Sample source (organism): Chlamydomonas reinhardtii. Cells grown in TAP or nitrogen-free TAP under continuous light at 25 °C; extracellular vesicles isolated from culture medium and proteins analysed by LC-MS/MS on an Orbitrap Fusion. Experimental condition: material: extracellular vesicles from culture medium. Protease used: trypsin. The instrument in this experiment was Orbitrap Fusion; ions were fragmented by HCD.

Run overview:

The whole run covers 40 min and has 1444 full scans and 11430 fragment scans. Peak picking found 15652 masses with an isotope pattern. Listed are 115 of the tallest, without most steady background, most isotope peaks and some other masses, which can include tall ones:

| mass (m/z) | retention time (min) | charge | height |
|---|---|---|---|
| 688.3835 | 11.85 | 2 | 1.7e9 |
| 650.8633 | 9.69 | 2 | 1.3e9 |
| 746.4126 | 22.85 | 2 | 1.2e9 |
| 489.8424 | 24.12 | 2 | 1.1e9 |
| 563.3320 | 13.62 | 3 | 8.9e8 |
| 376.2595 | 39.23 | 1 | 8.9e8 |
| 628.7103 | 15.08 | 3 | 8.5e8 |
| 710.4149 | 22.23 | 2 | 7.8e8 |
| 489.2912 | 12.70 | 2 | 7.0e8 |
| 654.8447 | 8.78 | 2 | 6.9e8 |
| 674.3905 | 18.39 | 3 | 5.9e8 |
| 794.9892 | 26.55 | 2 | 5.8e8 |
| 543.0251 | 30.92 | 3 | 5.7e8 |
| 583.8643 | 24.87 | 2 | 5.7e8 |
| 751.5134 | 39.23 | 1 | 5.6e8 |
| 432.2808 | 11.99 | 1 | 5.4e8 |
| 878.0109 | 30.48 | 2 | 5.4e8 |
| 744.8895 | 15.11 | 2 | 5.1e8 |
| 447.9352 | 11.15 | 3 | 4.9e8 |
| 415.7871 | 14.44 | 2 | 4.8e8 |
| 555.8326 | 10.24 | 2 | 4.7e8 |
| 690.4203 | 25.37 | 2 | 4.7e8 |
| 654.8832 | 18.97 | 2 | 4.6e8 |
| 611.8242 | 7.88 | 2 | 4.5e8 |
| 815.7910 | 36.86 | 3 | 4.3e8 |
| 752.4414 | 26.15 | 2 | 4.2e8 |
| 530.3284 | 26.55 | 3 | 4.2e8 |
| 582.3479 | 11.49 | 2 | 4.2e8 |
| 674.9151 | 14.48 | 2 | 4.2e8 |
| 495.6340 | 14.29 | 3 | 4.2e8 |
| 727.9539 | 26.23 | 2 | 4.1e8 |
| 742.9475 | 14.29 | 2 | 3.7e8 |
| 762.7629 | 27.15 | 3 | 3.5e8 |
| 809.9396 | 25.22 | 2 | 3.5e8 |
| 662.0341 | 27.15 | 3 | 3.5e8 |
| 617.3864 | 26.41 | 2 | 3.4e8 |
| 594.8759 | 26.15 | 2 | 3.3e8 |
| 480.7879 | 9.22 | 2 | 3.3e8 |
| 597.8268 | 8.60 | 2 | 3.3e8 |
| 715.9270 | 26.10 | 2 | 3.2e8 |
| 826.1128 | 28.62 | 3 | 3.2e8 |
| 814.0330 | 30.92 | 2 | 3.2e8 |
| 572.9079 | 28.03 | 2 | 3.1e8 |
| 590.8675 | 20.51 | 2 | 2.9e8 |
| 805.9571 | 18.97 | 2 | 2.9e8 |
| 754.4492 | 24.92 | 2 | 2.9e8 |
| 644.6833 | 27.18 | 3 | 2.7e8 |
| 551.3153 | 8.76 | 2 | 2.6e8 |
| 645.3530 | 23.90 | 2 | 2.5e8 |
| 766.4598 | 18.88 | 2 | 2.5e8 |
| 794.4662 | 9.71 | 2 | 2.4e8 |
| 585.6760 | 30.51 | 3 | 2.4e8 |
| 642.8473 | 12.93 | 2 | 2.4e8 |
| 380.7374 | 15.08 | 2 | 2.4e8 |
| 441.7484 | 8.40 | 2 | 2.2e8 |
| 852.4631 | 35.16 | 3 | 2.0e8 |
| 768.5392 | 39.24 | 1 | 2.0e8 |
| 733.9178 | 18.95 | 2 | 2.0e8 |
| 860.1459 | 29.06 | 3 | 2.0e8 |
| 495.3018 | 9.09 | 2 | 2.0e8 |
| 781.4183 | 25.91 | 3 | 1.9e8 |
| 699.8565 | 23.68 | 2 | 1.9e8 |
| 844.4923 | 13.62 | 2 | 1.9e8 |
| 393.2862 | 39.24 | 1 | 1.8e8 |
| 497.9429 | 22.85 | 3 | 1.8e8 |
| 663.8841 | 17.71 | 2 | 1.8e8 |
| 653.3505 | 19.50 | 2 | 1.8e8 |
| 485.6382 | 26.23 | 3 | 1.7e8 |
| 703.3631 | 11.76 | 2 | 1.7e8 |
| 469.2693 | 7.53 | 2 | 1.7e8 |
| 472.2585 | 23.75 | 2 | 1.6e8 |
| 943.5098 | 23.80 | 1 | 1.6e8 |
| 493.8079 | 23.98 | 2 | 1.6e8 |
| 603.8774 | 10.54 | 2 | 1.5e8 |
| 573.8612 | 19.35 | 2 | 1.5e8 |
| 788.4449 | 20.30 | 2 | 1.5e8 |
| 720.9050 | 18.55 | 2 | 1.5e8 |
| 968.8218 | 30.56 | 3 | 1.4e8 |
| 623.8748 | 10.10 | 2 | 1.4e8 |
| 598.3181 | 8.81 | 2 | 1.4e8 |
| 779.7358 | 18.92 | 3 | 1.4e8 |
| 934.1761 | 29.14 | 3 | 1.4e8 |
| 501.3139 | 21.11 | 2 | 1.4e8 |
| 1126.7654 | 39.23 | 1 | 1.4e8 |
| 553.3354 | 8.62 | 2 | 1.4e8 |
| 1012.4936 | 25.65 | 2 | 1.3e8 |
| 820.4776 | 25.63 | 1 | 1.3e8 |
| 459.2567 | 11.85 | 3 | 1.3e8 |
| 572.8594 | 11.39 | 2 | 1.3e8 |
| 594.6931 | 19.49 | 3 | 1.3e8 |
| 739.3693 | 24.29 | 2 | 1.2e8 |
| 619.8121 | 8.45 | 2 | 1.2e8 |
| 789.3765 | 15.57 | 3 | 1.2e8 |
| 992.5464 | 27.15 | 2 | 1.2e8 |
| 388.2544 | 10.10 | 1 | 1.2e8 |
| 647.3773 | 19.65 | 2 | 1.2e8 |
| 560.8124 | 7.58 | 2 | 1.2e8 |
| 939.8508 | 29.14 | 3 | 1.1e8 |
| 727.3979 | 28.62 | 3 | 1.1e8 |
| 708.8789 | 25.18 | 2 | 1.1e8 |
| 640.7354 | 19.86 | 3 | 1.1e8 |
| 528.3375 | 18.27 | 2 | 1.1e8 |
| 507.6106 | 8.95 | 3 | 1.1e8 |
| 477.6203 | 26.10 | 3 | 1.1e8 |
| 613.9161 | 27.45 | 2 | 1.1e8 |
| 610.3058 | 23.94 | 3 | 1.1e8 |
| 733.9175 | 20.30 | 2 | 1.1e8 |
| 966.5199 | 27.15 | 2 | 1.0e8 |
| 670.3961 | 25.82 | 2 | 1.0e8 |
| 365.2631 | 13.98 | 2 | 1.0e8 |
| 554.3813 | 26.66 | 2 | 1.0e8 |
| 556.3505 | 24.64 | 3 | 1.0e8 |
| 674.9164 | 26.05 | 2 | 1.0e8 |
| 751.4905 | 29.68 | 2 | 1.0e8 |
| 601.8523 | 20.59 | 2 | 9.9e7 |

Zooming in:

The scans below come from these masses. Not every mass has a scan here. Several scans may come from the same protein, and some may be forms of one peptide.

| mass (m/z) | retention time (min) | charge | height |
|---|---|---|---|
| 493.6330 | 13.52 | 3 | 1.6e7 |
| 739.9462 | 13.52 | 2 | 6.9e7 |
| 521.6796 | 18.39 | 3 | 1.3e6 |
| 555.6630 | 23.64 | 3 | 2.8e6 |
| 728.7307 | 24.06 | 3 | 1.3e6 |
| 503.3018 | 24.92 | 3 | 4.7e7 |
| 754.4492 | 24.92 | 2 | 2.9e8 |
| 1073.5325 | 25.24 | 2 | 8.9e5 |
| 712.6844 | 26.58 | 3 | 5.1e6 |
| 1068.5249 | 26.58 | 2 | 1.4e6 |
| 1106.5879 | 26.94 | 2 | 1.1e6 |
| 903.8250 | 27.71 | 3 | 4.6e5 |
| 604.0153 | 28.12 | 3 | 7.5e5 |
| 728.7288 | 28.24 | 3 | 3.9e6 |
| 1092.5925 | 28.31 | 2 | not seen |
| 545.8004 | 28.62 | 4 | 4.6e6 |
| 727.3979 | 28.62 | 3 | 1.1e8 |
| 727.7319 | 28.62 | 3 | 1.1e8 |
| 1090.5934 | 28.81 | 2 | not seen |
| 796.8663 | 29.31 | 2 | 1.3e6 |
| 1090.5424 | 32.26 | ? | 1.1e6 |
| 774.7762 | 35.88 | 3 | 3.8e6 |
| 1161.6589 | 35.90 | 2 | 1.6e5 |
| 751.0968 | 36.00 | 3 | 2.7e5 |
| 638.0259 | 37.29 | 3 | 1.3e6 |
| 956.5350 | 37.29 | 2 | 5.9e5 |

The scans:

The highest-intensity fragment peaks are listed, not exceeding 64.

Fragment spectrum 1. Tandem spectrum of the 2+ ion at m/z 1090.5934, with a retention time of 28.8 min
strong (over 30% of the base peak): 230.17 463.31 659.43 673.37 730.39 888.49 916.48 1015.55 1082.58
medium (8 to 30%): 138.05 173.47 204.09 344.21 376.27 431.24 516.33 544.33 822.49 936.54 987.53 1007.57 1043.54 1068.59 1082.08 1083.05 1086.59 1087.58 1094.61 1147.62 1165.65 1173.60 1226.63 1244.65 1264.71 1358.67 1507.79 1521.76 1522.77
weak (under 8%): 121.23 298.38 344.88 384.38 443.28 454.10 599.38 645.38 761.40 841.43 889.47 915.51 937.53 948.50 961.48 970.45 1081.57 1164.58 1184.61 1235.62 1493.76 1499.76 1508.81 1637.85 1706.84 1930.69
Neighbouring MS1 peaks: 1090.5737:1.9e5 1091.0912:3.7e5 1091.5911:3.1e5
Candidates, best first:
1. (tmt)-NSIEGWVASANYPVSK(tmt) (confidence 0.99)
Source protein: Uncharacterized protein (CHLRE_07g321400v5, A0A2K3DJ22)
Ion assignments: 230.17 -> tag ion; 344.21 -> b1; 376.27 -> y1; 431.24 -> b2; 463.31 -> y2; 516.33 -> a3; 544.33 -> b3; 645.38 -> a4; 659.43 -> y4; 673.37 -> b4; 730.39 -> b5; 822.49 -> y5; 916.48 -> b6; 936.54 -> y6; 1007.57 -> y7; 1015.55 -> b7; 1081.57 -> precursor-18(2+); 1082.08 -> precursor-17(2+); 1082.58 -> precursor-17(2+) iso1; 1086.59 -> b8; 1094.61 -> y8; 1147.62 -> y9-18; 1165.65 -> y9; 1173.60 -> b9; 1226.63 -> b10-18; 1244.65 -> b10; 1264.71 -> y10; 1358.67 -> b11; 1493.76 -> a12; 1507.79 -> y12; 1521.76 -> b12; 1522.77 -> b12 iso1

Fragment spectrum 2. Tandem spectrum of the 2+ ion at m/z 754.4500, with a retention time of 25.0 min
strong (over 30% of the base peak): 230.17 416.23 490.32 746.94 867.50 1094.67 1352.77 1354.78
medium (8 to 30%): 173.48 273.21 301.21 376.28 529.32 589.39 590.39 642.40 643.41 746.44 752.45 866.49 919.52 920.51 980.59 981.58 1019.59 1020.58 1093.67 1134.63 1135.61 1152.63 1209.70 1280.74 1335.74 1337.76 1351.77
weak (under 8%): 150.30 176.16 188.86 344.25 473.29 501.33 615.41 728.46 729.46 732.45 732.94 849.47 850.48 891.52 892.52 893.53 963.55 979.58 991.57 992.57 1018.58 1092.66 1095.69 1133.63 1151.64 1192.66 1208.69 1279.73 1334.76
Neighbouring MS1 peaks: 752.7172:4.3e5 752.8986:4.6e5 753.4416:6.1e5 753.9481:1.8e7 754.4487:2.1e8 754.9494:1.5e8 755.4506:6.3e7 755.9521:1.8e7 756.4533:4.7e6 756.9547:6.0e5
Candidates, best first:
1. (tmt)-ADIINYVNK(tmt) (confidence 0.99)
Source protein: Uncharacterized protein (CHLRE_07g321400v5, A0A2K3DJ22)
Ion assignments: 230.17 -> tag ion; 273.21 -> a1; 301.21 -> b1; 376.28 -> y1; 416.23 -> b2; 473.29 -> y2-17; 490.32 -> y2; 501.33 -> a3; 529.32 -> b3; 589.39 -> y3; 642.40 -> b4; 752.45 -> y4; 849.47 -> y5-17; 866.49 -> y5; 891.52 -> a6; 919.52 -> b6; 979.58 -> y6; 1018.58 -> b7; 1092.66 -> y7

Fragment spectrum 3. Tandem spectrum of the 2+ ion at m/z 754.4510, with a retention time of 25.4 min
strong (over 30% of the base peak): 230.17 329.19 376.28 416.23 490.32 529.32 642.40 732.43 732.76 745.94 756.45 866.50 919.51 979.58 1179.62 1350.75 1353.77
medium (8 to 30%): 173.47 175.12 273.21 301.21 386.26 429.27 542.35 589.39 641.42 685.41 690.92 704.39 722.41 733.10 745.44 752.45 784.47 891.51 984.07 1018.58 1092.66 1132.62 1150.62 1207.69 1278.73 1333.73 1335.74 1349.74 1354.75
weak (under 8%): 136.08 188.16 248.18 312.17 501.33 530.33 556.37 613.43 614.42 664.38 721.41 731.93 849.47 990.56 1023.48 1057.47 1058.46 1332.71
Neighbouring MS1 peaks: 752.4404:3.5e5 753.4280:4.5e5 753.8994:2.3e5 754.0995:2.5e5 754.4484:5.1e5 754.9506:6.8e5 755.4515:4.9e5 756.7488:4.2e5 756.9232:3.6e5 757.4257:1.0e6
The same precursor as scan 2 and at about the same time. Shared peaks include that scan's b7, y1, y2, y3, y4, y5, y6 and y7.
Candidates, best first:
1. (tmt)-ADIINYVNK(tmt) (confidence 0.99)
Source protein: Uncharacterized protein (CHLRE_07g321400v5, A0A2K3DJ22)
Ion assignments: 136.08 -> Imm-Y; 230.17 -> tag ion; 273.21 -> a1; 301.21 -> b1; 376.28 -> y1; 416.23 -> b2; 490.32 -> y2; 501.33 -> a3; 529.32 -> b3; 589.39 -> y3; 642.40 -> b4; 745.44 -> precursor-18(2+); 745.94 -> precursor-17(2+); 752.45 -> y4; 756.45 -> b5; 849.47 -> y5-17; 866.50 -> y5; 919.51 -> b6; 979.58 -> y6; 1018.58 -> b7; 1092.66 -> y7; 1132.62 -> b8; 1207.69 -> y8

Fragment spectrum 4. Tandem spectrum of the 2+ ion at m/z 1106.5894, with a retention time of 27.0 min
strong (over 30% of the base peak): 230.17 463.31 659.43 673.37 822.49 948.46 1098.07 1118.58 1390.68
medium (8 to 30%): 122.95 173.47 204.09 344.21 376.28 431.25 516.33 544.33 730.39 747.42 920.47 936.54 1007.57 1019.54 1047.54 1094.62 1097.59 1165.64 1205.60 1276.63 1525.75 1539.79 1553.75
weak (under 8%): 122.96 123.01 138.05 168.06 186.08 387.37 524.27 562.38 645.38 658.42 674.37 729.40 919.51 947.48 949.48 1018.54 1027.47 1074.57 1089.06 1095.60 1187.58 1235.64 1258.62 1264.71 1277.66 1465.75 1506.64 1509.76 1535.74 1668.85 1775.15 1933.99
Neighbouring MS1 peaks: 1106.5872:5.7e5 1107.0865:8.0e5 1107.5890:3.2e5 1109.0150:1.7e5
Relative to scan 1, this peptide measures about 31.99 Da heavier. Recurring here: that scan's y2, y4, y5, y6, y7, y8, y9 and y10. Shifted by that mass: that scan's b6 to 948.46, b7 to 1047.54, b8 to 1118.58, b9 to 1205.60, b10 to 1276.63.
Candidates, best first:
1. (tmt)-NSIEGW(diox)VASANYPVSK(tmt) (confidence 0.90)
Source protein: Uncharacterized protein (CHLRE_07g321400v5, A0A2K3DJ22)
Ion assignments: 230.17 -> tag ion; 344.21 -> b1; 376.28 -> y1; 431.25 -> b2; 463.31 -> y2; 516.33 -> a3; 544.33 -> b3; 562.38 -> y3; 645.38 -> a4; 659.43 -> y4; 673.37 -> b4; 730.39 -> b5; 822.49 -> y5; 919.51 -> y6-17; 920.47 -> a6; 936.54 -> y6; 948.46 -> b6; 1007.57 -> y7; 1019.54 -> a7; 1047.54 -> b7; 1094.62 -> y8; 1097.59 -> precursor-18(2+); 1098.07 -> precursor-17(2+); 1118.58 -> b8; 1165.64 -> y9; 1187.58 -> b9-18; 1205.60 -> b9; 1258.62 -> b10-18; 1264.71 -> y10; 1276.63 -> b10; 1390.68 -> b11; 1465.75 -> y11-17; 1525.75 -> a12; 1535.74 -> b12-18; 1539.79 -> y12; 1553.75 -> b12; 1668.85 -> y13

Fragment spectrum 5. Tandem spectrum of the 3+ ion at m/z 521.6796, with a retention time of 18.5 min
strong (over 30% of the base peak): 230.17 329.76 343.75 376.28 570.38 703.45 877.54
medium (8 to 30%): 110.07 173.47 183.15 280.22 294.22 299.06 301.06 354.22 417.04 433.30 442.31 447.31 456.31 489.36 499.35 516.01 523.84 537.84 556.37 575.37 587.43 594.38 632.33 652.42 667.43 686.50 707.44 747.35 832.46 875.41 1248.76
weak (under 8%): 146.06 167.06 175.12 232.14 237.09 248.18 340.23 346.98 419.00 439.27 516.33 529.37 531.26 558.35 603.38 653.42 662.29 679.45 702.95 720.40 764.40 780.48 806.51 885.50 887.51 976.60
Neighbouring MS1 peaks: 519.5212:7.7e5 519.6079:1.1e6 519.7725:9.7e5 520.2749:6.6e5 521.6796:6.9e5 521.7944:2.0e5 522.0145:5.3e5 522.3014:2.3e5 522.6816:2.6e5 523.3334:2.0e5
Candidates, best first:
1. (tmt)-K(tmt)VPQYLK(tmt) (confidence 0.99)
Source protein: Uncharacterized protein (CHLRE_07g321400v5, A0A2K3DJ22)
Ion assignments: 230.17 -> tag ion; 294.22 -> b1(2+); 343.75 -> b2(2+); 376.28 -> y1; 439.27 -> y5(2+); 456.31 -> b4(2+); 489.36 -> y2; 516.01 -> precursor-17(3+); 537.84 -> b5(2+); 587.43 -> b1; 594.38 -> b6(2+); 652.42 -> y3; 686.50 -> b2; 780.48 -> y4; 877.54 -> y5; 976.60 -> y6

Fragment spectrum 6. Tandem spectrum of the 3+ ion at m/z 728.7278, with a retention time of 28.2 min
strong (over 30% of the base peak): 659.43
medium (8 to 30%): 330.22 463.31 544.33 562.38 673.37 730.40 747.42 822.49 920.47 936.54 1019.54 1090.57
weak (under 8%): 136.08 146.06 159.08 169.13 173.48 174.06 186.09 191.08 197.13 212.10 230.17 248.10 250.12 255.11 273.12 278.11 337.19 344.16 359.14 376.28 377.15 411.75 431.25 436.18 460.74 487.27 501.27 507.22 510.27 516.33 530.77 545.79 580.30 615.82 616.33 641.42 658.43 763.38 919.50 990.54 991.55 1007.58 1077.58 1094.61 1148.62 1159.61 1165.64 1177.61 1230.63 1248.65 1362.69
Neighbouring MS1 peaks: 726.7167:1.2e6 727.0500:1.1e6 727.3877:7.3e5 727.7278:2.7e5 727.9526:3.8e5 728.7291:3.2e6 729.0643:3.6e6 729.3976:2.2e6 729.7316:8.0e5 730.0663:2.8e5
Compared with scan 1, the neutral mass is about 3.99 Da heavier. Shared peaks include scan 1's y1, y2, y4, y5, y6, y7, y8 and y9. Moved by the same mass: scan 1's b6 to 920.47, b7 to 1019.54, b8 to 1090.57, b9 to 1177.61, b10 to 1248.65.
Candidates, best first:
1. (tmt)-NSIEGW(kyn)VASANYPVSK(tmt) (confidence 0.90)
Source protein: Uncharacterized protein (CHLRE_07g321400v5, A0A2K3DJ22)
Ion assignments: 136.08 -> Imm-Y; 159.08 -> int(AS); 169.13 -> int(PV-28); 186.09 -> int(AN); 197.13 -> int(PV); 230.17 -> tag ion; 248.10 -> int(GW(kyn)); 250.12 -> int(NY-28); 273.12 -> int(SAN); 278.11 -> int(NY); 330.22 -> y4(2+); 344.16 -> int(ASAN); 359.14 -> int(EGW(kyn)-18); 376.28 -> y1; 377.15 -> int(EGW(kyn)); 411.75 -> y5(2+); 431.25 -> b2; 436.18 -> int(SANY); 463.31 -> y2; 516.33 -> a3; 544.33 -> b3; 562.38 -> y3; 641.42 -> y4-18; 659.43 -> y4; 673.37 -> b4; 730.40 -> b5; 822.49 -> y5; 919.50 -> y6-17; 920.47 -> b6; 936.54 -> y6; 990.54 -> y7-17; 991.55 -> a7; 1007.58 -> y7; 1019.54 -> b7; 1077.58 -> y8-17; 1090.57 -> b8; 1094.61 -> y8; 1148.62 -> y9-17; 1165.64 -> y9; 1177.61 -> b9; 1230.63 -> b10-18; 1248.65 -> b10; 1362.69 -> b11

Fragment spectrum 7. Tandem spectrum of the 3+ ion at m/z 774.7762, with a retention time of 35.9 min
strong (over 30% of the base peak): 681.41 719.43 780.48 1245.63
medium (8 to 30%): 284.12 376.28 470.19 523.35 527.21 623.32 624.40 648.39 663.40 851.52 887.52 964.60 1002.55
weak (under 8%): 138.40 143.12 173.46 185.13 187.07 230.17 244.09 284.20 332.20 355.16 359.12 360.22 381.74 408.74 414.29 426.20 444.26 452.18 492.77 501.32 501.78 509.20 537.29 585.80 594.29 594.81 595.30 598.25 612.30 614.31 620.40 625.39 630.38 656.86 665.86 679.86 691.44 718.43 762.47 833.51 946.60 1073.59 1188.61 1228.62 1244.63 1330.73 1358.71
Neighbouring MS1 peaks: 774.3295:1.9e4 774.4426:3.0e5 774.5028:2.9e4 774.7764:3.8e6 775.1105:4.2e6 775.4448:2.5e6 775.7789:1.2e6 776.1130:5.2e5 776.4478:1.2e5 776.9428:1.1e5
Candidates, best first:
1. (tmt)-AISFAPADADGILAVGTFK(tmt) (confidence 0.99)
Source protein: Uncharacterized protein (CHLRE_07g321400v5, A0A2K3DJ22)
Ion assignments: 185.13 -> int(LA); 187.07 -> int(AD); 230.17 -> tag ion; 244.09 -> int(ADG); 284.12 -> int(PAD); 284.20 -> int(GIL); 332.20 -> y4-18(2+); 355.16 -> int(APAD); 359.12 -> int(DADG); 376.28 -> y1; 381.74 -> y5-18(2+); 414.29 -> b2; 470.19 -> int(PADAD); 501.32 -> b3; 523.35 -> y2; 527.21 -> int(PADADG); 620.40 -> a4; 624.40 -> y3; 630.38 -> b4-18; 648.39 -> b4; 663.40 -> y4-18; 681.41 -> y4; 691.44 -> a5; 719.43 -> b5; 762.47 -> y5-18; 780.48 -> y5; 833.51 -> y6-18; 851.52 -> y6; 887.52 -> b7; 946.60 -> y7-18; 964.60 -> y7; 1002.55 -> b8; 1073.59 -> b9; 1188.61 -> b10; 1245.63 -> b11; 1330.73 -> a12; 1358.71 -> b12

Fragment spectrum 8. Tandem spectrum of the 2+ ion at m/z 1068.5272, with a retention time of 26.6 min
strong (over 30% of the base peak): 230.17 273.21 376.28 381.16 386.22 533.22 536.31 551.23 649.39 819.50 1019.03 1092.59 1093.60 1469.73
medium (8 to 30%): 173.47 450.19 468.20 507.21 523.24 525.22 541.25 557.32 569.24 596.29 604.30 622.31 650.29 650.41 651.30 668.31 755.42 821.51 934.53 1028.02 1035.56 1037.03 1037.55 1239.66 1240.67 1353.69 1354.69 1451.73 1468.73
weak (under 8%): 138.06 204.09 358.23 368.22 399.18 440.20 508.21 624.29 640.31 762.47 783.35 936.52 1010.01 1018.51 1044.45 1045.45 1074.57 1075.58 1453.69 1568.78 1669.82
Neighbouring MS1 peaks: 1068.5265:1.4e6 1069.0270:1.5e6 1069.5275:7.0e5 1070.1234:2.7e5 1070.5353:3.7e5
Candidates, best first:
1. (tmt)-C(triox)STVDNFGTDGIIC(cam)K(tmt) (confidence 0.90)
Source protein: Uncharacterized protein (CHLRE_07g321400v5, A0A2K3DJ22)
Ion assignments: 230.17 -> tag ion; 376.28 -> y1; 381.16 -> b1; 440.20 -> a2; 450.19 -> b2-18; 468.20 -> b2; 536.31 -> y2; 541.25 -> a3; 551.23 -> b3-18; 569.24 -> b3; 640.31 -> a4; 649.39 -> y3; 668.31 -> b4; 762.47 -> y4; 783.35 -> b5; 819.50 -> y5; 934.53 -> y6; 1035.56 -> y7; 1044.45 -> b7; 1045.45 -> b7 iso1; 1074.57 -> y8-18; 1075.58 -> y8-17; 1092.59 -> y8; 1093.60 -> y8 iso1; 1239.66 -> y9; 1353.69 -> y10; 1451.73 -> y11-17; 1468.73 -> y11

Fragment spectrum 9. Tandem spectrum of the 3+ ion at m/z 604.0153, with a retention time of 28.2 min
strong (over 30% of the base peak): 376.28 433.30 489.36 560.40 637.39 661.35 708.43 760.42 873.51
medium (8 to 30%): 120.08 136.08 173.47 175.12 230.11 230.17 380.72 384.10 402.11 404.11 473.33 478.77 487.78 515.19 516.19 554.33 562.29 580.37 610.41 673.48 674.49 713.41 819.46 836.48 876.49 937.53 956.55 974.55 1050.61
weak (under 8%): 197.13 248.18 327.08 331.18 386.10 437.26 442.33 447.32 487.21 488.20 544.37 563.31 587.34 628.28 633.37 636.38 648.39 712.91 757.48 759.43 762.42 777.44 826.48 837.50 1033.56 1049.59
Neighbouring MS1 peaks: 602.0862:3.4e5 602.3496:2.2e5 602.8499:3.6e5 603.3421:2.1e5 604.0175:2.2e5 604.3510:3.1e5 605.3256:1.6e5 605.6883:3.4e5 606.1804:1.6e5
Candidates, best first:
1. (tmt)-GGSMVVLTQAGFGK(tmt) (confidence 0.99)
Source protein: Uncharacterized protein (CHLRE_07g321400v5, A0A2K3DJ22)
Ion assignments: 120.08 -> Imm-F; 230.11 -> int(TQ); 230.17 -> tag ion; 376.28 -> y1; 433.30 -> y2; 562.29 -> b4; 580.37 -> y3; 637.39 -> y4; 661.35 -> b5; 708.43 -> y5; 760.42 -> b6; 762.42 -> y13(2+); 819.46 -> y6-17; 836.48 -> y6; 873.51 -> b7; 937.53 -> y7; 956.55 -> b8-18; 974.55 -> b8; 1050.61 -> y8

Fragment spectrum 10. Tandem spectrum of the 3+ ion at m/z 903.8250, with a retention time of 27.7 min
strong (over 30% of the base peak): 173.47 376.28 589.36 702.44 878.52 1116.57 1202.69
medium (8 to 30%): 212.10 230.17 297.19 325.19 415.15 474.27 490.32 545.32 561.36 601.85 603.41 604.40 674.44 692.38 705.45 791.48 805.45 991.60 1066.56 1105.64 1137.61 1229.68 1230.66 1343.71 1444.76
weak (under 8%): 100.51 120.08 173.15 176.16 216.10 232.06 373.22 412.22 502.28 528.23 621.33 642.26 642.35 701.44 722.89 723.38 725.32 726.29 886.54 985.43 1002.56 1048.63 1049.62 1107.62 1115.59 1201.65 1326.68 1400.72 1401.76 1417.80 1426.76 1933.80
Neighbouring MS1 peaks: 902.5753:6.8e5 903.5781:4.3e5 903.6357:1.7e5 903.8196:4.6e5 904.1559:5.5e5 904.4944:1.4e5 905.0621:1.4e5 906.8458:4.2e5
Candidates, best first:
1. (tmt)-M(ox)LYIPSNDLNTPGGISSTLNK(tmt) (confidence 0.99)
Source protein: Uncharacterized protein (CHLRE_07g321400v5, A0A2K3DJ22)
Ion assignments: 212.10 -> int(PGG); 230.17 -> tag ion; 325.19 -> int(PGGI); 376.28 -> y1; 412.22 -> int(IPSN); 490.32 -> y2; 589.36 -> b3-64; 601.85 -> y10(2+); 702.44 -> b4-64; 791.48 -> y5; 878.52 -> y6; 991.60 -> y7; 1048.63 -> y8; 1105.64 -> y9; 1115.59 -> b8-64; 1202.69 -> y10; 1417.80 -> y12

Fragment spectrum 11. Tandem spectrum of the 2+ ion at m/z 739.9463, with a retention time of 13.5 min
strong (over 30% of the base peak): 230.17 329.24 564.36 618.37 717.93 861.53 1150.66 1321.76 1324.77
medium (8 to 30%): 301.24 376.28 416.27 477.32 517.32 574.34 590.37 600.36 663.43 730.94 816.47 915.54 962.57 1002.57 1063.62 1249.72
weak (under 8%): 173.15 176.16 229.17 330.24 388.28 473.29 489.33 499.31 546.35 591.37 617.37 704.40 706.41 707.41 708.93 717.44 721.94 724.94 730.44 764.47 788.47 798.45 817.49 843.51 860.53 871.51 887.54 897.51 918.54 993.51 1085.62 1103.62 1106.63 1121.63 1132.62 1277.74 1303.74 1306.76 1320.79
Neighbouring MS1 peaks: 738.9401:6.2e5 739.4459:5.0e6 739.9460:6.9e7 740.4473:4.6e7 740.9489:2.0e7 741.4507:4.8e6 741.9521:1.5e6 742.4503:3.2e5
Candidates, best first:
1. (tmt)-VSTTPTVSTK(tmt) (confidence 0.99)
Source protein: Uncharacterized protein (CHLRE_07g321400v5, A0A2K3DJ22)
Ion assignments: 230.17 -> tag ion; 301.24 -> a1; 329.24 -> b1; 376.28 -> y1; 388.28 -> a2; 416.27 -> b2; 477.32 -> y2; 489.33 -> a3; 499.31 -> b3-18; 517.32 -> b3; 546.35 -> y3-18; 564.36 -> y3; 590.37 -> a4; 600.36 -> b4-18; 618.37 -> b4; 663.43 -> y4; 730.94 -> precursor-18(2+); 764.47 -> y5; 788.47 -> a6; 816.47 -> b6; 843.51 -> y6-18; 861.53 -> y6; 887.54 -> a7; 915.54 -> b7; 962.57 -> y7; 1002.57 -> b8; 1063.62 -> y8; 1103.62 -> b9; 1150.66 -> y9

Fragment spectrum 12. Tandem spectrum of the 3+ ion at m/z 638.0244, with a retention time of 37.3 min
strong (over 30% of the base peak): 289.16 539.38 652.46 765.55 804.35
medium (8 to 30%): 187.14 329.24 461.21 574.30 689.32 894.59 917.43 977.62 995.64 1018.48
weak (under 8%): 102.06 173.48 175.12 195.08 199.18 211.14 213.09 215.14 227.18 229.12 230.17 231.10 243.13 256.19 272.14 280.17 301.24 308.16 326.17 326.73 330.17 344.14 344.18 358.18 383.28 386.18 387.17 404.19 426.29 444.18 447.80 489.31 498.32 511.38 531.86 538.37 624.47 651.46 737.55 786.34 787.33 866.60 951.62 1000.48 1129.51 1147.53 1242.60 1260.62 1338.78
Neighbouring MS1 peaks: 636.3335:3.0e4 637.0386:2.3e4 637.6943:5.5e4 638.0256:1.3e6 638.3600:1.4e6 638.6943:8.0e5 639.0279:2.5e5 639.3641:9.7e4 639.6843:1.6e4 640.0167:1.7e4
Candidates, best first:
1. (tmt)-VPILLETIDDLGN(deam)NR (confidence 0.99)
Source protein: Uncharacterized protein (CHLRE_07g321400v5, A0A2K3DJ22)
Ion assignments: 102.06 -> Imm-E; 175.12 -> y1; 187.14 -> int(TI-28); 199.18 -> int(IL-28); 211.14 -> int(PI); 213.09 -> int(ET-18); 215.14 -> int(TI); 227.18 -> int(IL); 229.12 -> int(ID); 230.17 -> tag ion; 231.10 -> int(ET); 243.13 -> int(LE); 272.14 -> y2-17; 289.16 -> y2; 301.24 -> a1; 326.17 -> int(LET-18); 329.24 -> b1; 330.17 -> int(TID); 344.18 -> int(LET); 386.18 -> y3-18; 387.17 -> y3-17; 404.19 -> y3; 426.29 -> b2; 444.18 -> y4-17; 461.21 -> y4; 511.38 -> a3; 539.38 -> b3; 574.30 -> y5; 624.47 -> a4; 652.46 -> b4; 689.32 -> y6; 737.55 -> a5; 765.55 -> b5; 786.34 -> y7-18; 804.35 -> y7; 866.60 -> a6; 894.59 -> b6; 917.43 -> y8; 977.62 -> b7-18; 995.64 -> b7; 1000.48 -> y9-18; 1018.48 -> y9; 1129.51 -> y10-18; 1147.53 -> y10; 1242.60 -> y11-18; 1260.62 -> y11; 1338.78 -> b10

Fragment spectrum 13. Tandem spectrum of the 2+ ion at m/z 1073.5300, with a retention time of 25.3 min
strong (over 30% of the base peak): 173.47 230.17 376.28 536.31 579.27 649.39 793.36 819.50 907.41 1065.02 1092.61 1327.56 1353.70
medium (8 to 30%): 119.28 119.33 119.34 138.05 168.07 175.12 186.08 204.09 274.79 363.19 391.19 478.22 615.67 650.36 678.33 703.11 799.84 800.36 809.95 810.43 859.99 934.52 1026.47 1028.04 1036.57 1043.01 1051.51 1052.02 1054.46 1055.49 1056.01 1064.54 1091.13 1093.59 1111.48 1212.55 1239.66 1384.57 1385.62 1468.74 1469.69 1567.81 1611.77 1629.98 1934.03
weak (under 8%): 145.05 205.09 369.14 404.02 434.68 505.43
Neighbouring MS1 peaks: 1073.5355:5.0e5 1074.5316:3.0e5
Candidates, best first: unknown

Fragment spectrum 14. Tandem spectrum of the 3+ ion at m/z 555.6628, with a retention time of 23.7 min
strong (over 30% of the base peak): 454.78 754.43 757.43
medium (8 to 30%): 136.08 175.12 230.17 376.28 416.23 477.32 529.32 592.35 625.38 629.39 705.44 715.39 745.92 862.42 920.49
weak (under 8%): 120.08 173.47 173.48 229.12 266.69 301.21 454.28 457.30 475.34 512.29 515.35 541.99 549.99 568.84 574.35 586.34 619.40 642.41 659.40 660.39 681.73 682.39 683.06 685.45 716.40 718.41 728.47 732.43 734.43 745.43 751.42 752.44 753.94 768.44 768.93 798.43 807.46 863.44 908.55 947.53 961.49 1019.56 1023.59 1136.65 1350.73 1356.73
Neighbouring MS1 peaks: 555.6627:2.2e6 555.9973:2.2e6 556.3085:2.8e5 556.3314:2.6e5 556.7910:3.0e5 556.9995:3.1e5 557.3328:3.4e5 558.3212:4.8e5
Relative to scan 3, this peptide measures about 157.08 Da heavier. The peaks in common include scan 3's b1, b2, b3 and b4. Moved by the same mass: that scan's y5 to 1023.59 (y6 here), y6 to 1136.65 (y7 here).
Candidates, best first:
1. (tmt)-ADIIN(deam)YVNK(tmt)R (confidence 0.99)
Source protein: Uncharacterized protein (CHLRE_07g321400v5, A0A2K3DJ22)
Ion assignments: 136.08 -> Imm-Y; 175.12 -> y1; 229.12 -> int(DI); 230.17 -> tag ion; 266.69 -> y2(2+); 301.21 -> b1; 416.23 -> b2; 454.78 -> y5(2+); 512.29 -> y6(2+); 515.35 -> y2-17; 529.32 -> b3; 549.99 -> precursor-17(3+); 568.84 -> y7(2+); 625.38 -> y8(2+); 629.39 -> y3-17; 642.41 -> b4; 728.47 -> y4-17; 757.43 -> b5; 908.55 -> y5; 920.49 -> b6; 1019.56 -> b7; 1023.59 -> y6; 1136.65 -> y7

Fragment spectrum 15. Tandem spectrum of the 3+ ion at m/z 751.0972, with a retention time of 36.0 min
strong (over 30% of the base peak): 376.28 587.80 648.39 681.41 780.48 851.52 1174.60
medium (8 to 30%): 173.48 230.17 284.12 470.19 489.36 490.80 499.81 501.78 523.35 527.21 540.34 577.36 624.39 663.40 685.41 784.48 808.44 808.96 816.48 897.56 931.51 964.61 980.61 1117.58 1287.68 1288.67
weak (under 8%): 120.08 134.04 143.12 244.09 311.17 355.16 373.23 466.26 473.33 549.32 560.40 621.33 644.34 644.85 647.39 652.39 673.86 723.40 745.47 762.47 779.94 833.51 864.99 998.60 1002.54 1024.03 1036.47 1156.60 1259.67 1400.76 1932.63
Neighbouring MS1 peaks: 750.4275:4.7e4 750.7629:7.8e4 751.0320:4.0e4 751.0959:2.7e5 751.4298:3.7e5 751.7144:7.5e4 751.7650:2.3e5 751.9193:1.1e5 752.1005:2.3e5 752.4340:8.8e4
Compared with scan 7, the neutral mass is about 71.04 Da lighter. The peaks in common include scan 7's y1, y2, y3, y4, y5, y6 and y7. Moved by the same mass: scan 7's b4 to 577.36 (b3 here), b5 to 648.39 (b4 here), b7 to 816.48 (b6 here), b8 to 931.51 (b7 here), b9 to 1002.54 (b8 here).
Candidates, best first:
1. (tmt)-ISFAPADADGILAVGTFK(tmt) (confidence 0.99)
Source protein: Uncharacterized protein (CHLRE_07g321400v5, A0A2K3DJ22)
Ion assignments: 120.08 -> Imm-F; 230.17 -> tag ion; 244.09 -> int(ADG); 284.12 -> int(PAD); 355.16 -> int(APAD); 376.28 -> y1; 470.19 -> int(PADAD); 523.35 -> y2; 527.21 -> int(PADADG); 577.36 -> b3; 624.39 -> y3; 648.39 -> b4; 663.40 -> y4-18; 681.41 -> y4; 762.47 -> y5-18; 780.48 -> y5; 816.48 -> b6; 833.51 -> y6-18; 851.52 -> y6; 931.51 -> b7; 964.61 -> y7; 1002.54 -> b8; 1117.58 -> b9; 1156.60 -> b10-18; 1174.60 -> b10; 1287.68 -> b11; 1400.76 -> b12

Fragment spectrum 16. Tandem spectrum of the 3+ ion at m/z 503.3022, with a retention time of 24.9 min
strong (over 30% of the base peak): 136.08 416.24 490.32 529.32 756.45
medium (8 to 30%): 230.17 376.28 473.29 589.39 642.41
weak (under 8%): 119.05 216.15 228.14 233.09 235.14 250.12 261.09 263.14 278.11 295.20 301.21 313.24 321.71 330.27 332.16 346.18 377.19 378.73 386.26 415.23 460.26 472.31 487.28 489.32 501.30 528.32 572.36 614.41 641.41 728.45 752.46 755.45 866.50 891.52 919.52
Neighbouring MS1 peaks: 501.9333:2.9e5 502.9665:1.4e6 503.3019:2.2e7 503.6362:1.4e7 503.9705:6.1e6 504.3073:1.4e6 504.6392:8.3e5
The same neutral mass as scan 2, at another charge and at about the same time. The peaks in common include scan 2's b3, b4, b6, y1, y2, y3, y4 and y5.
Candidates, best first:
1. (tmt)-ADIINYVNK(tmt) (confidence 0.99)
Source protein: Uncharacterized protein (CHLRE_07g321400v5, A0A2K3DJ22)
Ion assignments: 136.08 -> Imm-Y; 228.14 -> int(IN); 230.17 -> tag ion; 235.14 -> int(YV-28); 250.12 -> int(NY-28); 263.14 -> int(YV); 278.11 -> int(NY); 295.20 -> y3(2+); 301.21 -> b1; 376.28 -> y1; 377.19 -> int(NYV); 416.24 -> b2; 472.31 -> y2-18; 473.29 -> y2-17; 490.32 -> y2; 529.32 -> b3; 572.36 -> y3-17; 589.39 -> y3; 614.41 -> a4; 642.41 -> b4; 728.45 -> a5; 752.46 -> y4; 756.45 -> b5; 866.50 -> y5; 891.52 -> a6; 919.52 -> b6

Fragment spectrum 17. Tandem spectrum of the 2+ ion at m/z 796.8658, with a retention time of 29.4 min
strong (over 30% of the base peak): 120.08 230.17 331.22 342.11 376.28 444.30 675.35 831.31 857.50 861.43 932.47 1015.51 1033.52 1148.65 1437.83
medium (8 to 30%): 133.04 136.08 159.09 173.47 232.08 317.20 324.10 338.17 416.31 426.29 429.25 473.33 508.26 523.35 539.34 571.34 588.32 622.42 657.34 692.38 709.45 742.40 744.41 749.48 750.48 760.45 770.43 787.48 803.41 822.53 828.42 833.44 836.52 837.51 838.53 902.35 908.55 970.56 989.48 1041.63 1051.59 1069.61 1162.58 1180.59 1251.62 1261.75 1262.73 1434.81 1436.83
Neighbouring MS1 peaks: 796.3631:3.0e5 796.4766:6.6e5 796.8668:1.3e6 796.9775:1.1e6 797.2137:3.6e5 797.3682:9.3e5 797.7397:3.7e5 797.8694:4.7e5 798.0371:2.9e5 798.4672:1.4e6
Candidates, best first:
1. (tmt)-SPSSSWATFAC(cam)Y (confidence 0.99)
Source protein: Uncharacterized protein (CHLRE_07g321400v5, A0A2K3DJ22)
Ion assignments: 120.08 -> Imm-F; 133.04 -> Imm-C(cam); 136.08 -> Imm-Y; 159.09 -> Imm-W; 230.17 -> tag ion; 317.20 -> b1; 324.10 -> y2-18; 342.11 -> y2; 588.32 -> b4; 675.35 -> b5; 833.44 -> a6; 861.43 -> b6; 932.47 -> b7; 1015.51 -> b8-18; 1033.52 -> b8; 1162.58 -> b9-18; 1180.59 -> b9; 1251.62 -> b10

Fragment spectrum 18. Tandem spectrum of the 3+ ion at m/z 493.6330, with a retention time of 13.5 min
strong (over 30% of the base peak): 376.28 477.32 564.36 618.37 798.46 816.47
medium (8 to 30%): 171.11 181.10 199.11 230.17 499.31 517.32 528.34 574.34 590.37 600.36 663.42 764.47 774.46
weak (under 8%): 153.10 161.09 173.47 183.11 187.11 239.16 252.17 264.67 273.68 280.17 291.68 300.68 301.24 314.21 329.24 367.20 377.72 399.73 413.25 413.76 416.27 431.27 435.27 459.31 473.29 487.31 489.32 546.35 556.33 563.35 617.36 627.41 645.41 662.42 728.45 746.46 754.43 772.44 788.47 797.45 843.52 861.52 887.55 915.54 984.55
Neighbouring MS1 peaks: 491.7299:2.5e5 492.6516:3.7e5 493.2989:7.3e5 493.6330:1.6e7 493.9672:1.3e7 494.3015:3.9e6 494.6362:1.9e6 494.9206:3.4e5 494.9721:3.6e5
Same neutral mass as scan 11, at another charge and at about the same time. The peaks in common include that scan's b6, b7, y1, y2, y3, y4, y5 and y6.
Candidates, best first:
1. (tmt)-VSTTPTVSTK(tmt) (confidence 0.99)
Source protein: Uncharacterized protein (CHLRE_07g321400v5, A0A2K3DJ22)
Ion assignments: 171.11 -> int(TP-28); 181.10 -> int(TP-18); 187.11 -> int(VS); 199.11 -> int(TP); 230.17 -> tag ion; 239.16 -> y2(2+); 273.68 -> y3-18(2+); 301.24 -> a1; 329.24 -> b1; 376.28 -> y1; 416.27 -> b2; 431.27 -> y6(2+); 459.31 -> y2-18; 477.32 -> y2; 489.32 -> a3; 499.31 -> b3-18; 517.32 -> b3; 546.35 -> y3-18; 564.36 -> y3; 590.37 -> a4; 600.36 -> b4-18; 618.37 -> b4; 645.41 -> y4-18; 663.42 -> y4; 746.46 -> y5-18; 764.47 -> y5; 788.47 -> a6; 798.46 -> b6-18; 816.47 -> b6; 843.52 -> y6-18; 861.52 -> y6; 915.54 -> b7; 984.55 -> b8-18

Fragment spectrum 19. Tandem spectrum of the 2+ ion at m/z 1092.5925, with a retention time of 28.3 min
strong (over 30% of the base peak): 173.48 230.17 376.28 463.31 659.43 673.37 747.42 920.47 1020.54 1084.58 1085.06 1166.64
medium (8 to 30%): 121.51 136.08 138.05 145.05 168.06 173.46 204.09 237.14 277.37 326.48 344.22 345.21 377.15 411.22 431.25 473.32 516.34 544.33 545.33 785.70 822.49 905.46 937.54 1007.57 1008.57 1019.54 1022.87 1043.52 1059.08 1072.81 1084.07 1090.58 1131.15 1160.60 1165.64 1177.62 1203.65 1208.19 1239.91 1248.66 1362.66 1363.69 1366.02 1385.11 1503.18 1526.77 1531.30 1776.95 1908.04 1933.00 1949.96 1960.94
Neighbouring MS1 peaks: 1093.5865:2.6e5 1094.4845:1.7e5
Same neutral mass as scan 6, at another charge and at about the same time. The peaks in common include that scan's b10, b11, y1, y2, y4, y5, y7 and y9.
Candidates, best first:
1. (tmt)-NSIEGW(kyn)VASANYPVSK(tmt) (confidence 0.90)
Source protein: Uncharacterized protein (CHLRE_07g321400v5, A0A2K3DJ22)
Ion assignments: 136.08 -> Imm-Y; 230.17 -> tag ion; 344.22 -> b1; 376.28 -> y1; 377.15 -> int(EGW(kyn)); 431.25 -> b2; 463.31 -> y2; 516.34 -> a3; 544.33 -> b3; 659.43 -> y4; 673.37 -> b4; 822.49 -> y5; 920.47 -> b6; 1007.57 -> y7; 1019.54 -> b7; 1020.54 -> b7 iso1; 1084.07 -> precursor-17(2+); 1090.58 -> b8; 1165.64 -> y9; 1166.64 -> y9 iso1; 1177.62 -> b9; 1248.66 -> b10; 1362.66 -> b11

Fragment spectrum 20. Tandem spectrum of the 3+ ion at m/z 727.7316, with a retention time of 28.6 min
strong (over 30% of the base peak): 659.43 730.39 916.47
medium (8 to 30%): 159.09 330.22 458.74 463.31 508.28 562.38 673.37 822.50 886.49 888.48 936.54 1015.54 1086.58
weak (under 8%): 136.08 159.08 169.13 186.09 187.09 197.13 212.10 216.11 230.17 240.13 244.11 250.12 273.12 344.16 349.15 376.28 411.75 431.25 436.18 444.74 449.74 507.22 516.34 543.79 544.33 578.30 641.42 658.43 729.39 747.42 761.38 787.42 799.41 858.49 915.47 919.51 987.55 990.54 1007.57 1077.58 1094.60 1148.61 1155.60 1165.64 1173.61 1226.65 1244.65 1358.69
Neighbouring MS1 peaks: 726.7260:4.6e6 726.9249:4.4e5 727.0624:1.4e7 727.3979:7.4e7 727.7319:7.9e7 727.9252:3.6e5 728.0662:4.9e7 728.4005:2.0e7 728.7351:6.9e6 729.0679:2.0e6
Candidates, best first:
1. (tmt)-NSIEGWVASANYPVSK(tmt) isolated at M+1 (confidence 0.99)
Source protein: Uncharacterized protein (CHLRE_07g321400v5, A0A2K3DJ22)
Ion assignments: 136.08 -> Imm-Y; 159.08 -> int(AS); 159.09 -> Imm-W; 169.13 -> int(PV-28); 186.09 -> int(AN); 197.13 -> int(PV); 216.11 -> int(GW-28); 230.17 -> tag ion; 244.11 -> int(GW); 273.12 -> int(SAN); 330.22 -> y4(2+); 344.16 -> int(ASAN); 349.15 -> int(ANY); 376.28 -> y1; 411.75 -> y5(2+); 431.25 -> b2; 436.18 -> int(SANY); 463.31 -> y2; 544.33 -> b3; 562.38 -> y3; 641.42 -> y4-18; 659.43 -> y4; 673.37 -> b4; 730.39 -> b5; 822.50 -> y5; 888.48 -> a6; 916.47 -> b6; 919.51 -> y6-17; 936.54 -> y6; 987.55 -> a7; 990.54 -> y7-17; 1007.57 -> y7; 1015.54 -> b7; 1077.58 -> y8-17; 1086.58 -> b8; 1094.60 -> y8; 1148.61 -> y9-17; 1155.60 -> b9-18; 1165.64 -> y9; 1173.61 -> b9; 1226.65 -> b10-18; 1244.65 -> b10; 1358.69 -> b11

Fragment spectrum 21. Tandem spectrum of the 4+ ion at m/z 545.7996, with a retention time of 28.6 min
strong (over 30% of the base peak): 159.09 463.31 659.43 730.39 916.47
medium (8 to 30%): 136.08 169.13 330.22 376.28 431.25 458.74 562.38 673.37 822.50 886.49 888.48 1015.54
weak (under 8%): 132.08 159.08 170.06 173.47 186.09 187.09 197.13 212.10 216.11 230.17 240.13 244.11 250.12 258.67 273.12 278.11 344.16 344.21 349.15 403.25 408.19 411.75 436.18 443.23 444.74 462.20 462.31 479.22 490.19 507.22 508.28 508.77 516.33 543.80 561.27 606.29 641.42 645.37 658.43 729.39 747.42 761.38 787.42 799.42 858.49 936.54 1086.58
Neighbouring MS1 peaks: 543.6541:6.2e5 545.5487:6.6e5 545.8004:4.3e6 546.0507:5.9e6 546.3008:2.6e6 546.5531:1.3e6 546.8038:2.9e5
The same neutral mass as scan 1, in a different charge state and at about the same time. Recurring here: scan 1's b6, b7, b8, y1, y2, y4, y5 and y6.
Candidates, best first:
1. (tmt)-NSIEGWVASANYPVSK(tmt) (confidence 0.99)
Source protein: Uncharacterized protein (CHLRE_07g321400v5, A0A2K3DJ22)
Ion assignments: 136.08 -> Imm-Y; 159.08 -> int(AS); 159.09 -> Imm-W; 169.13 -> int(PV-28); 186.09 -> int(AN); 197.13 -> int(PV); 216.11 -> int(GW-28); 230.17 -> tag ion; 244.11 -> int(GW); 250.12 -> int(NY-28); 273.12 -> int(SAN); 278.11 -> int(NY); 330.22 -> y4(2+); 344.16 -> int(ASAN); 344.21 -> b1; 349.15 -> int(ANY); 376.28 -> y1; 403.25 -> a2; 411.75 -> y5(2+); 431.25 -> b2; 436.18 -> int(SANY); 463.31 -> y2; 516.33 -> a3; 562.38 -> y3; 641.42 -> y4-18; 645.37 -> a4; 659.43 -> y4; 673.37 -> b4; 730.39 -> b5; 822.50 -> y5; 888.48 -> a6; 916.47 -> b6; 936.54 -> y6; 1015.54 -> b7; 1086.58 -> b8

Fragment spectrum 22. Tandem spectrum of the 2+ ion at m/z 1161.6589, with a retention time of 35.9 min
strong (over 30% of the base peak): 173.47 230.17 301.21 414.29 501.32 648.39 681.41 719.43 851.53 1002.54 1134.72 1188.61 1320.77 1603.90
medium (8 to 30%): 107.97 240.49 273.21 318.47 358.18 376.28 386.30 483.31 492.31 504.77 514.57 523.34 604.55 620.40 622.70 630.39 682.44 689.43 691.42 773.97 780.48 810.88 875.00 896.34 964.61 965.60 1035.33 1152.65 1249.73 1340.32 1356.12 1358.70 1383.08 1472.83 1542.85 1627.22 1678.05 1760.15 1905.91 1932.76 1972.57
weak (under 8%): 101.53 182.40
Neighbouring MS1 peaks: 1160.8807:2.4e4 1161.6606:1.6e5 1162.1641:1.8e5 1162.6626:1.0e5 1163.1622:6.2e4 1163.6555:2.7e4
Same neutral mass as scan 7, at another charge and at about the same time. Shared peaks include that scan's b10, b12, y1, y2, y4, y5, y6 and y7.
Candidates, best first:
1. (tmt)-AISFAPADADGILAVGTFK(tmt) (confidence 0.99)
Source protein: Uncharacterized protein (CHLRE_07g321400v5, A0A2K3DJ22)
Ion assignments: 230.17 -> tag ion; 273.21 -> a1; 301.21 -> b1; 376.28 -> y1; 386.30 -> a2; 414.29 -> b2; 483.31 -> b3-18; 501.32 -> b3; 523.34 -> y2; 620.40 -> a4; 630.39 -> b4-18; 648.39 -> b4; 681.41 -> y4; 719.43 -> b5; 780.48 -> y5; 851.53 -> y6; 964.61 -> y7; 1002.54 -> b8; 1134.72 -> y9; 1152.65 -> precursor-18(2+); 1188.61 -> b10; 1249.73 -> y10; 1320.77 -> y11; 1358.70 -> b12; 1542.85 -> b14; 1603.90 -> y14

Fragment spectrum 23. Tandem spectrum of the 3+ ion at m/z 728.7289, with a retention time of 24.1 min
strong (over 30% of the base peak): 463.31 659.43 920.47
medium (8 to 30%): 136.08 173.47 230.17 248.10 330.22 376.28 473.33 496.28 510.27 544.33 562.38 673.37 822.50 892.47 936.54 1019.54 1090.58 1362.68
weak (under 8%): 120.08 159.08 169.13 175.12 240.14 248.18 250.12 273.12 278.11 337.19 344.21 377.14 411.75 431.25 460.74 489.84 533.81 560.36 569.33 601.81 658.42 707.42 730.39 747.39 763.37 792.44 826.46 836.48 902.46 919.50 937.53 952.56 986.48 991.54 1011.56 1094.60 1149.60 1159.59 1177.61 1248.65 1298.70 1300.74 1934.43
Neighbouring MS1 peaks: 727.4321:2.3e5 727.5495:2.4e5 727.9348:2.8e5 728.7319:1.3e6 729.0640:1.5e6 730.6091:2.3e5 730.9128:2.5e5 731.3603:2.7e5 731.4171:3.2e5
Same precursor as scan 6, but 4 min earlier. The peaks in common include scan 6's y2, y3, y4, y4(2+), y5, y5(2+), y6 and y8.
Candidates, best first:
1. (tmt)-NSIEGW(kyn)VASANYPVSK(tmt) (confidence 0.90)
Source protein: Uncharacterized protein (CHLRE_07g321400v5, A0A2K3DJ22)
Ion assignments: 136.08 -> Imm-Y; 159.08 -> int(AS); 230.17 -> tag ion; 248.10 -> int(GW(kyn)); 250.12 -> int(NY-28); 273.12 -> int(SAN); 278.11 -> int(NY); 330.22 -> y4(2+); 344.21 -> b1; 376.28 -> y1; 377.14 -> int(EGW(kyn)); 411.75 -> y5(2+); 431.25 -> b2; 463.31 -> y2; 544.33 -> b3; 562.38 -> y3; 659.43 -> y4; 673.37 -> b4; 730.39 -> b5; 747.39 -> y12-18(2+); 822.50 -> y5; 892.47 -> a6; 902.46 -> b6-18; 919.50 -> y6-17; 920.47 -> b6; 936.54 -> y6; 991.54 -> a7; 1019.54 -> b7; 1090.58 -> b8; 1094.60 -> y8; 1159.59 -> b9-18; 1177.61 -> b9; 1248.65 -> b10; 1362.68 -> b11

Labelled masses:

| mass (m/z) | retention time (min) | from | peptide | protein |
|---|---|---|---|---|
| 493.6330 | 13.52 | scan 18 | (tmt)-VSTTPTVSTK(tmt) | Uncharacterized protein (A0A2K3DJ22) |
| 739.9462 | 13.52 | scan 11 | (tmt)-VSTTPTVSTK(tmt) | Uncharacterized protein (A0A2K3DJ22) |
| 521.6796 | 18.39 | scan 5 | (tmt)-K(tmt)VPQYLK(tmt) | Uncharacterized protein (A0A2K3DJ22) |
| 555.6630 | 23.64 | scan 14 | (tmt)-ADIIN(deam)YVNK(tmt)R | Uncharacterized protein (A0A2K3DJ22) |
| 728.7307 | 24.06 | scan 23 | (tmt)-NSIEGW(kyn)VASANYPVSK(tmt) | Uncharacterized protein (A0A2K3DJ22) |
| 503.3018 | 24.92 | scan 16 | (tmt)-ADIINYVNK(tmt) | Uncharacterized protein (A0A2K3DJ22) |
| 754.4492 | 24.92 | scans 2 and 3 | (tmt)-ADIINYVNK(tmt) | Uncharacterized protein (A0A2K3DJ22) |
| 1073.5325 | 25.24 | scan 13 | unassigned | - |
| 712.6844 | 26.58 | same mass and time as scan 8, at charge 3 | (tmt)-C(triox)STVDNFGTDGIIC(cam)K(tmt) | Uncharacterized protein (A0A2K3DJ22) |
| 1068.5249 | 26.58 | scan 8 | (tmt)-C(triox)STVDNFGTDGIIC(cam)K(tmt) | Uncharacterized protein (A0A2K3DJ22) |
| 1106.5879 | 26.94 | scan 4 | (tmt)-NSIEGW(diox)VASANYPVSK(tmt) | Uncharacterized protein (A0A2K3DJ22) |
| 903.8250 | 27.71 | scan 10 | (tmt)-M(ox)LYIPSNDLNTPGGISSTLNK(tmt) | Uncharacterized protein (A0A2K3DJ22) |
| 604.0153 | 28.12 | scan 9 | (tmt)-GGSMVVLTQAGFGK(tmt) | Uncharacterized protein (A0A2K3DJ22) |
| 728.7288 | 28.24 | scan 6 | (tmt)-NSIEGW(kyn)VASANYPVSK(tmt) | Uncharacterized protein (A0A2K3DJ22) |
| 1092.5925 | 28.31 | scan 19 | (tmt)-NSIEGW(kyn)VASANYPVSK(tmt) | Uncharacterized protein (A0A2K3DJ22) |
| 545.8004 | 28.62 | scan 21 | (tmt)-NSIEGWVASANYPVSK(tmt) | Uncharacterized protein (A0A2K3DJ22) |
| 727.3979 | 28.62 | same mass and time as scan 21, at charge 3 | (tmt)-NSIEGWVASANYPVSK(tmt) | Uncharacterized protein (A0A2K3DJ22) |
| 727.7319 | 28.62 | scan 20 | (tmt)-NSIEGWVASANYPVSK(tmt) isolated at M+1 | Uncharacterized protein (A0A2K3DJ22) |
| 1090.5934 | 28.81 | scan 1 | (tmt)-NSIEGWVASANYPVSK(tmt) | Uncharacterized protein (A0A2K3DJ22) |
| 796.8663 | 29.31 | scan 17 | (tmt)-SPSSSWATFAC(cam)Y | Uncharacterized protein (A0A2K3DJ22) |
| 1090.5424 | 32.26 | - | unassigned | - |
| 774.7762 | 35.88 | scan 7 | (tmt)-AISFAPADADGILAVGTFK(tmt) | Uncharacterized protein (A0A2K3DJ22) |
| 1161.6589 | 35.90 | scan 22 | (tmt)-AISFAPADADGILAVGTFK(tmt) | Uncharacterized protein (A0A2K3DJ22) |
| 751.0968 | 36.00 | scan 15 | (tmt)-ISFAPADADGILAVGTFK(tmt) | Uncharacterized protein (A0A2K3DJ22) |
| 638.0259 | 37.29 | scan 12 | (tmt)-VPILLETIDDLGN(deam)NR | Uncharacterized protein (A0A2K3DJ22) |
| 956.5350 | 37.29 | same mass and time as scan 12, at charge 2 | (tmt)-VPILLETIDDLGN(deam)NR | Uncharacterized protein (A0A2K3DJ22) |

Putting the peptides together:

- Scans 1, 2, 3, 4, 5, 6, 7, 8, 9, 10, 11, 12, 14, 15, 16, 17, 18, 19, 20, 21, 22 and 23: 12 peptides of Uncharacterized protein (CHLRE_07g321400v5, A0A2K3DJ22). These scans cover residues 149-167, 174-189, 209-229, 236-259, 443-463, 559-570, 618-627 and 1226-1240 of its 1914 residues.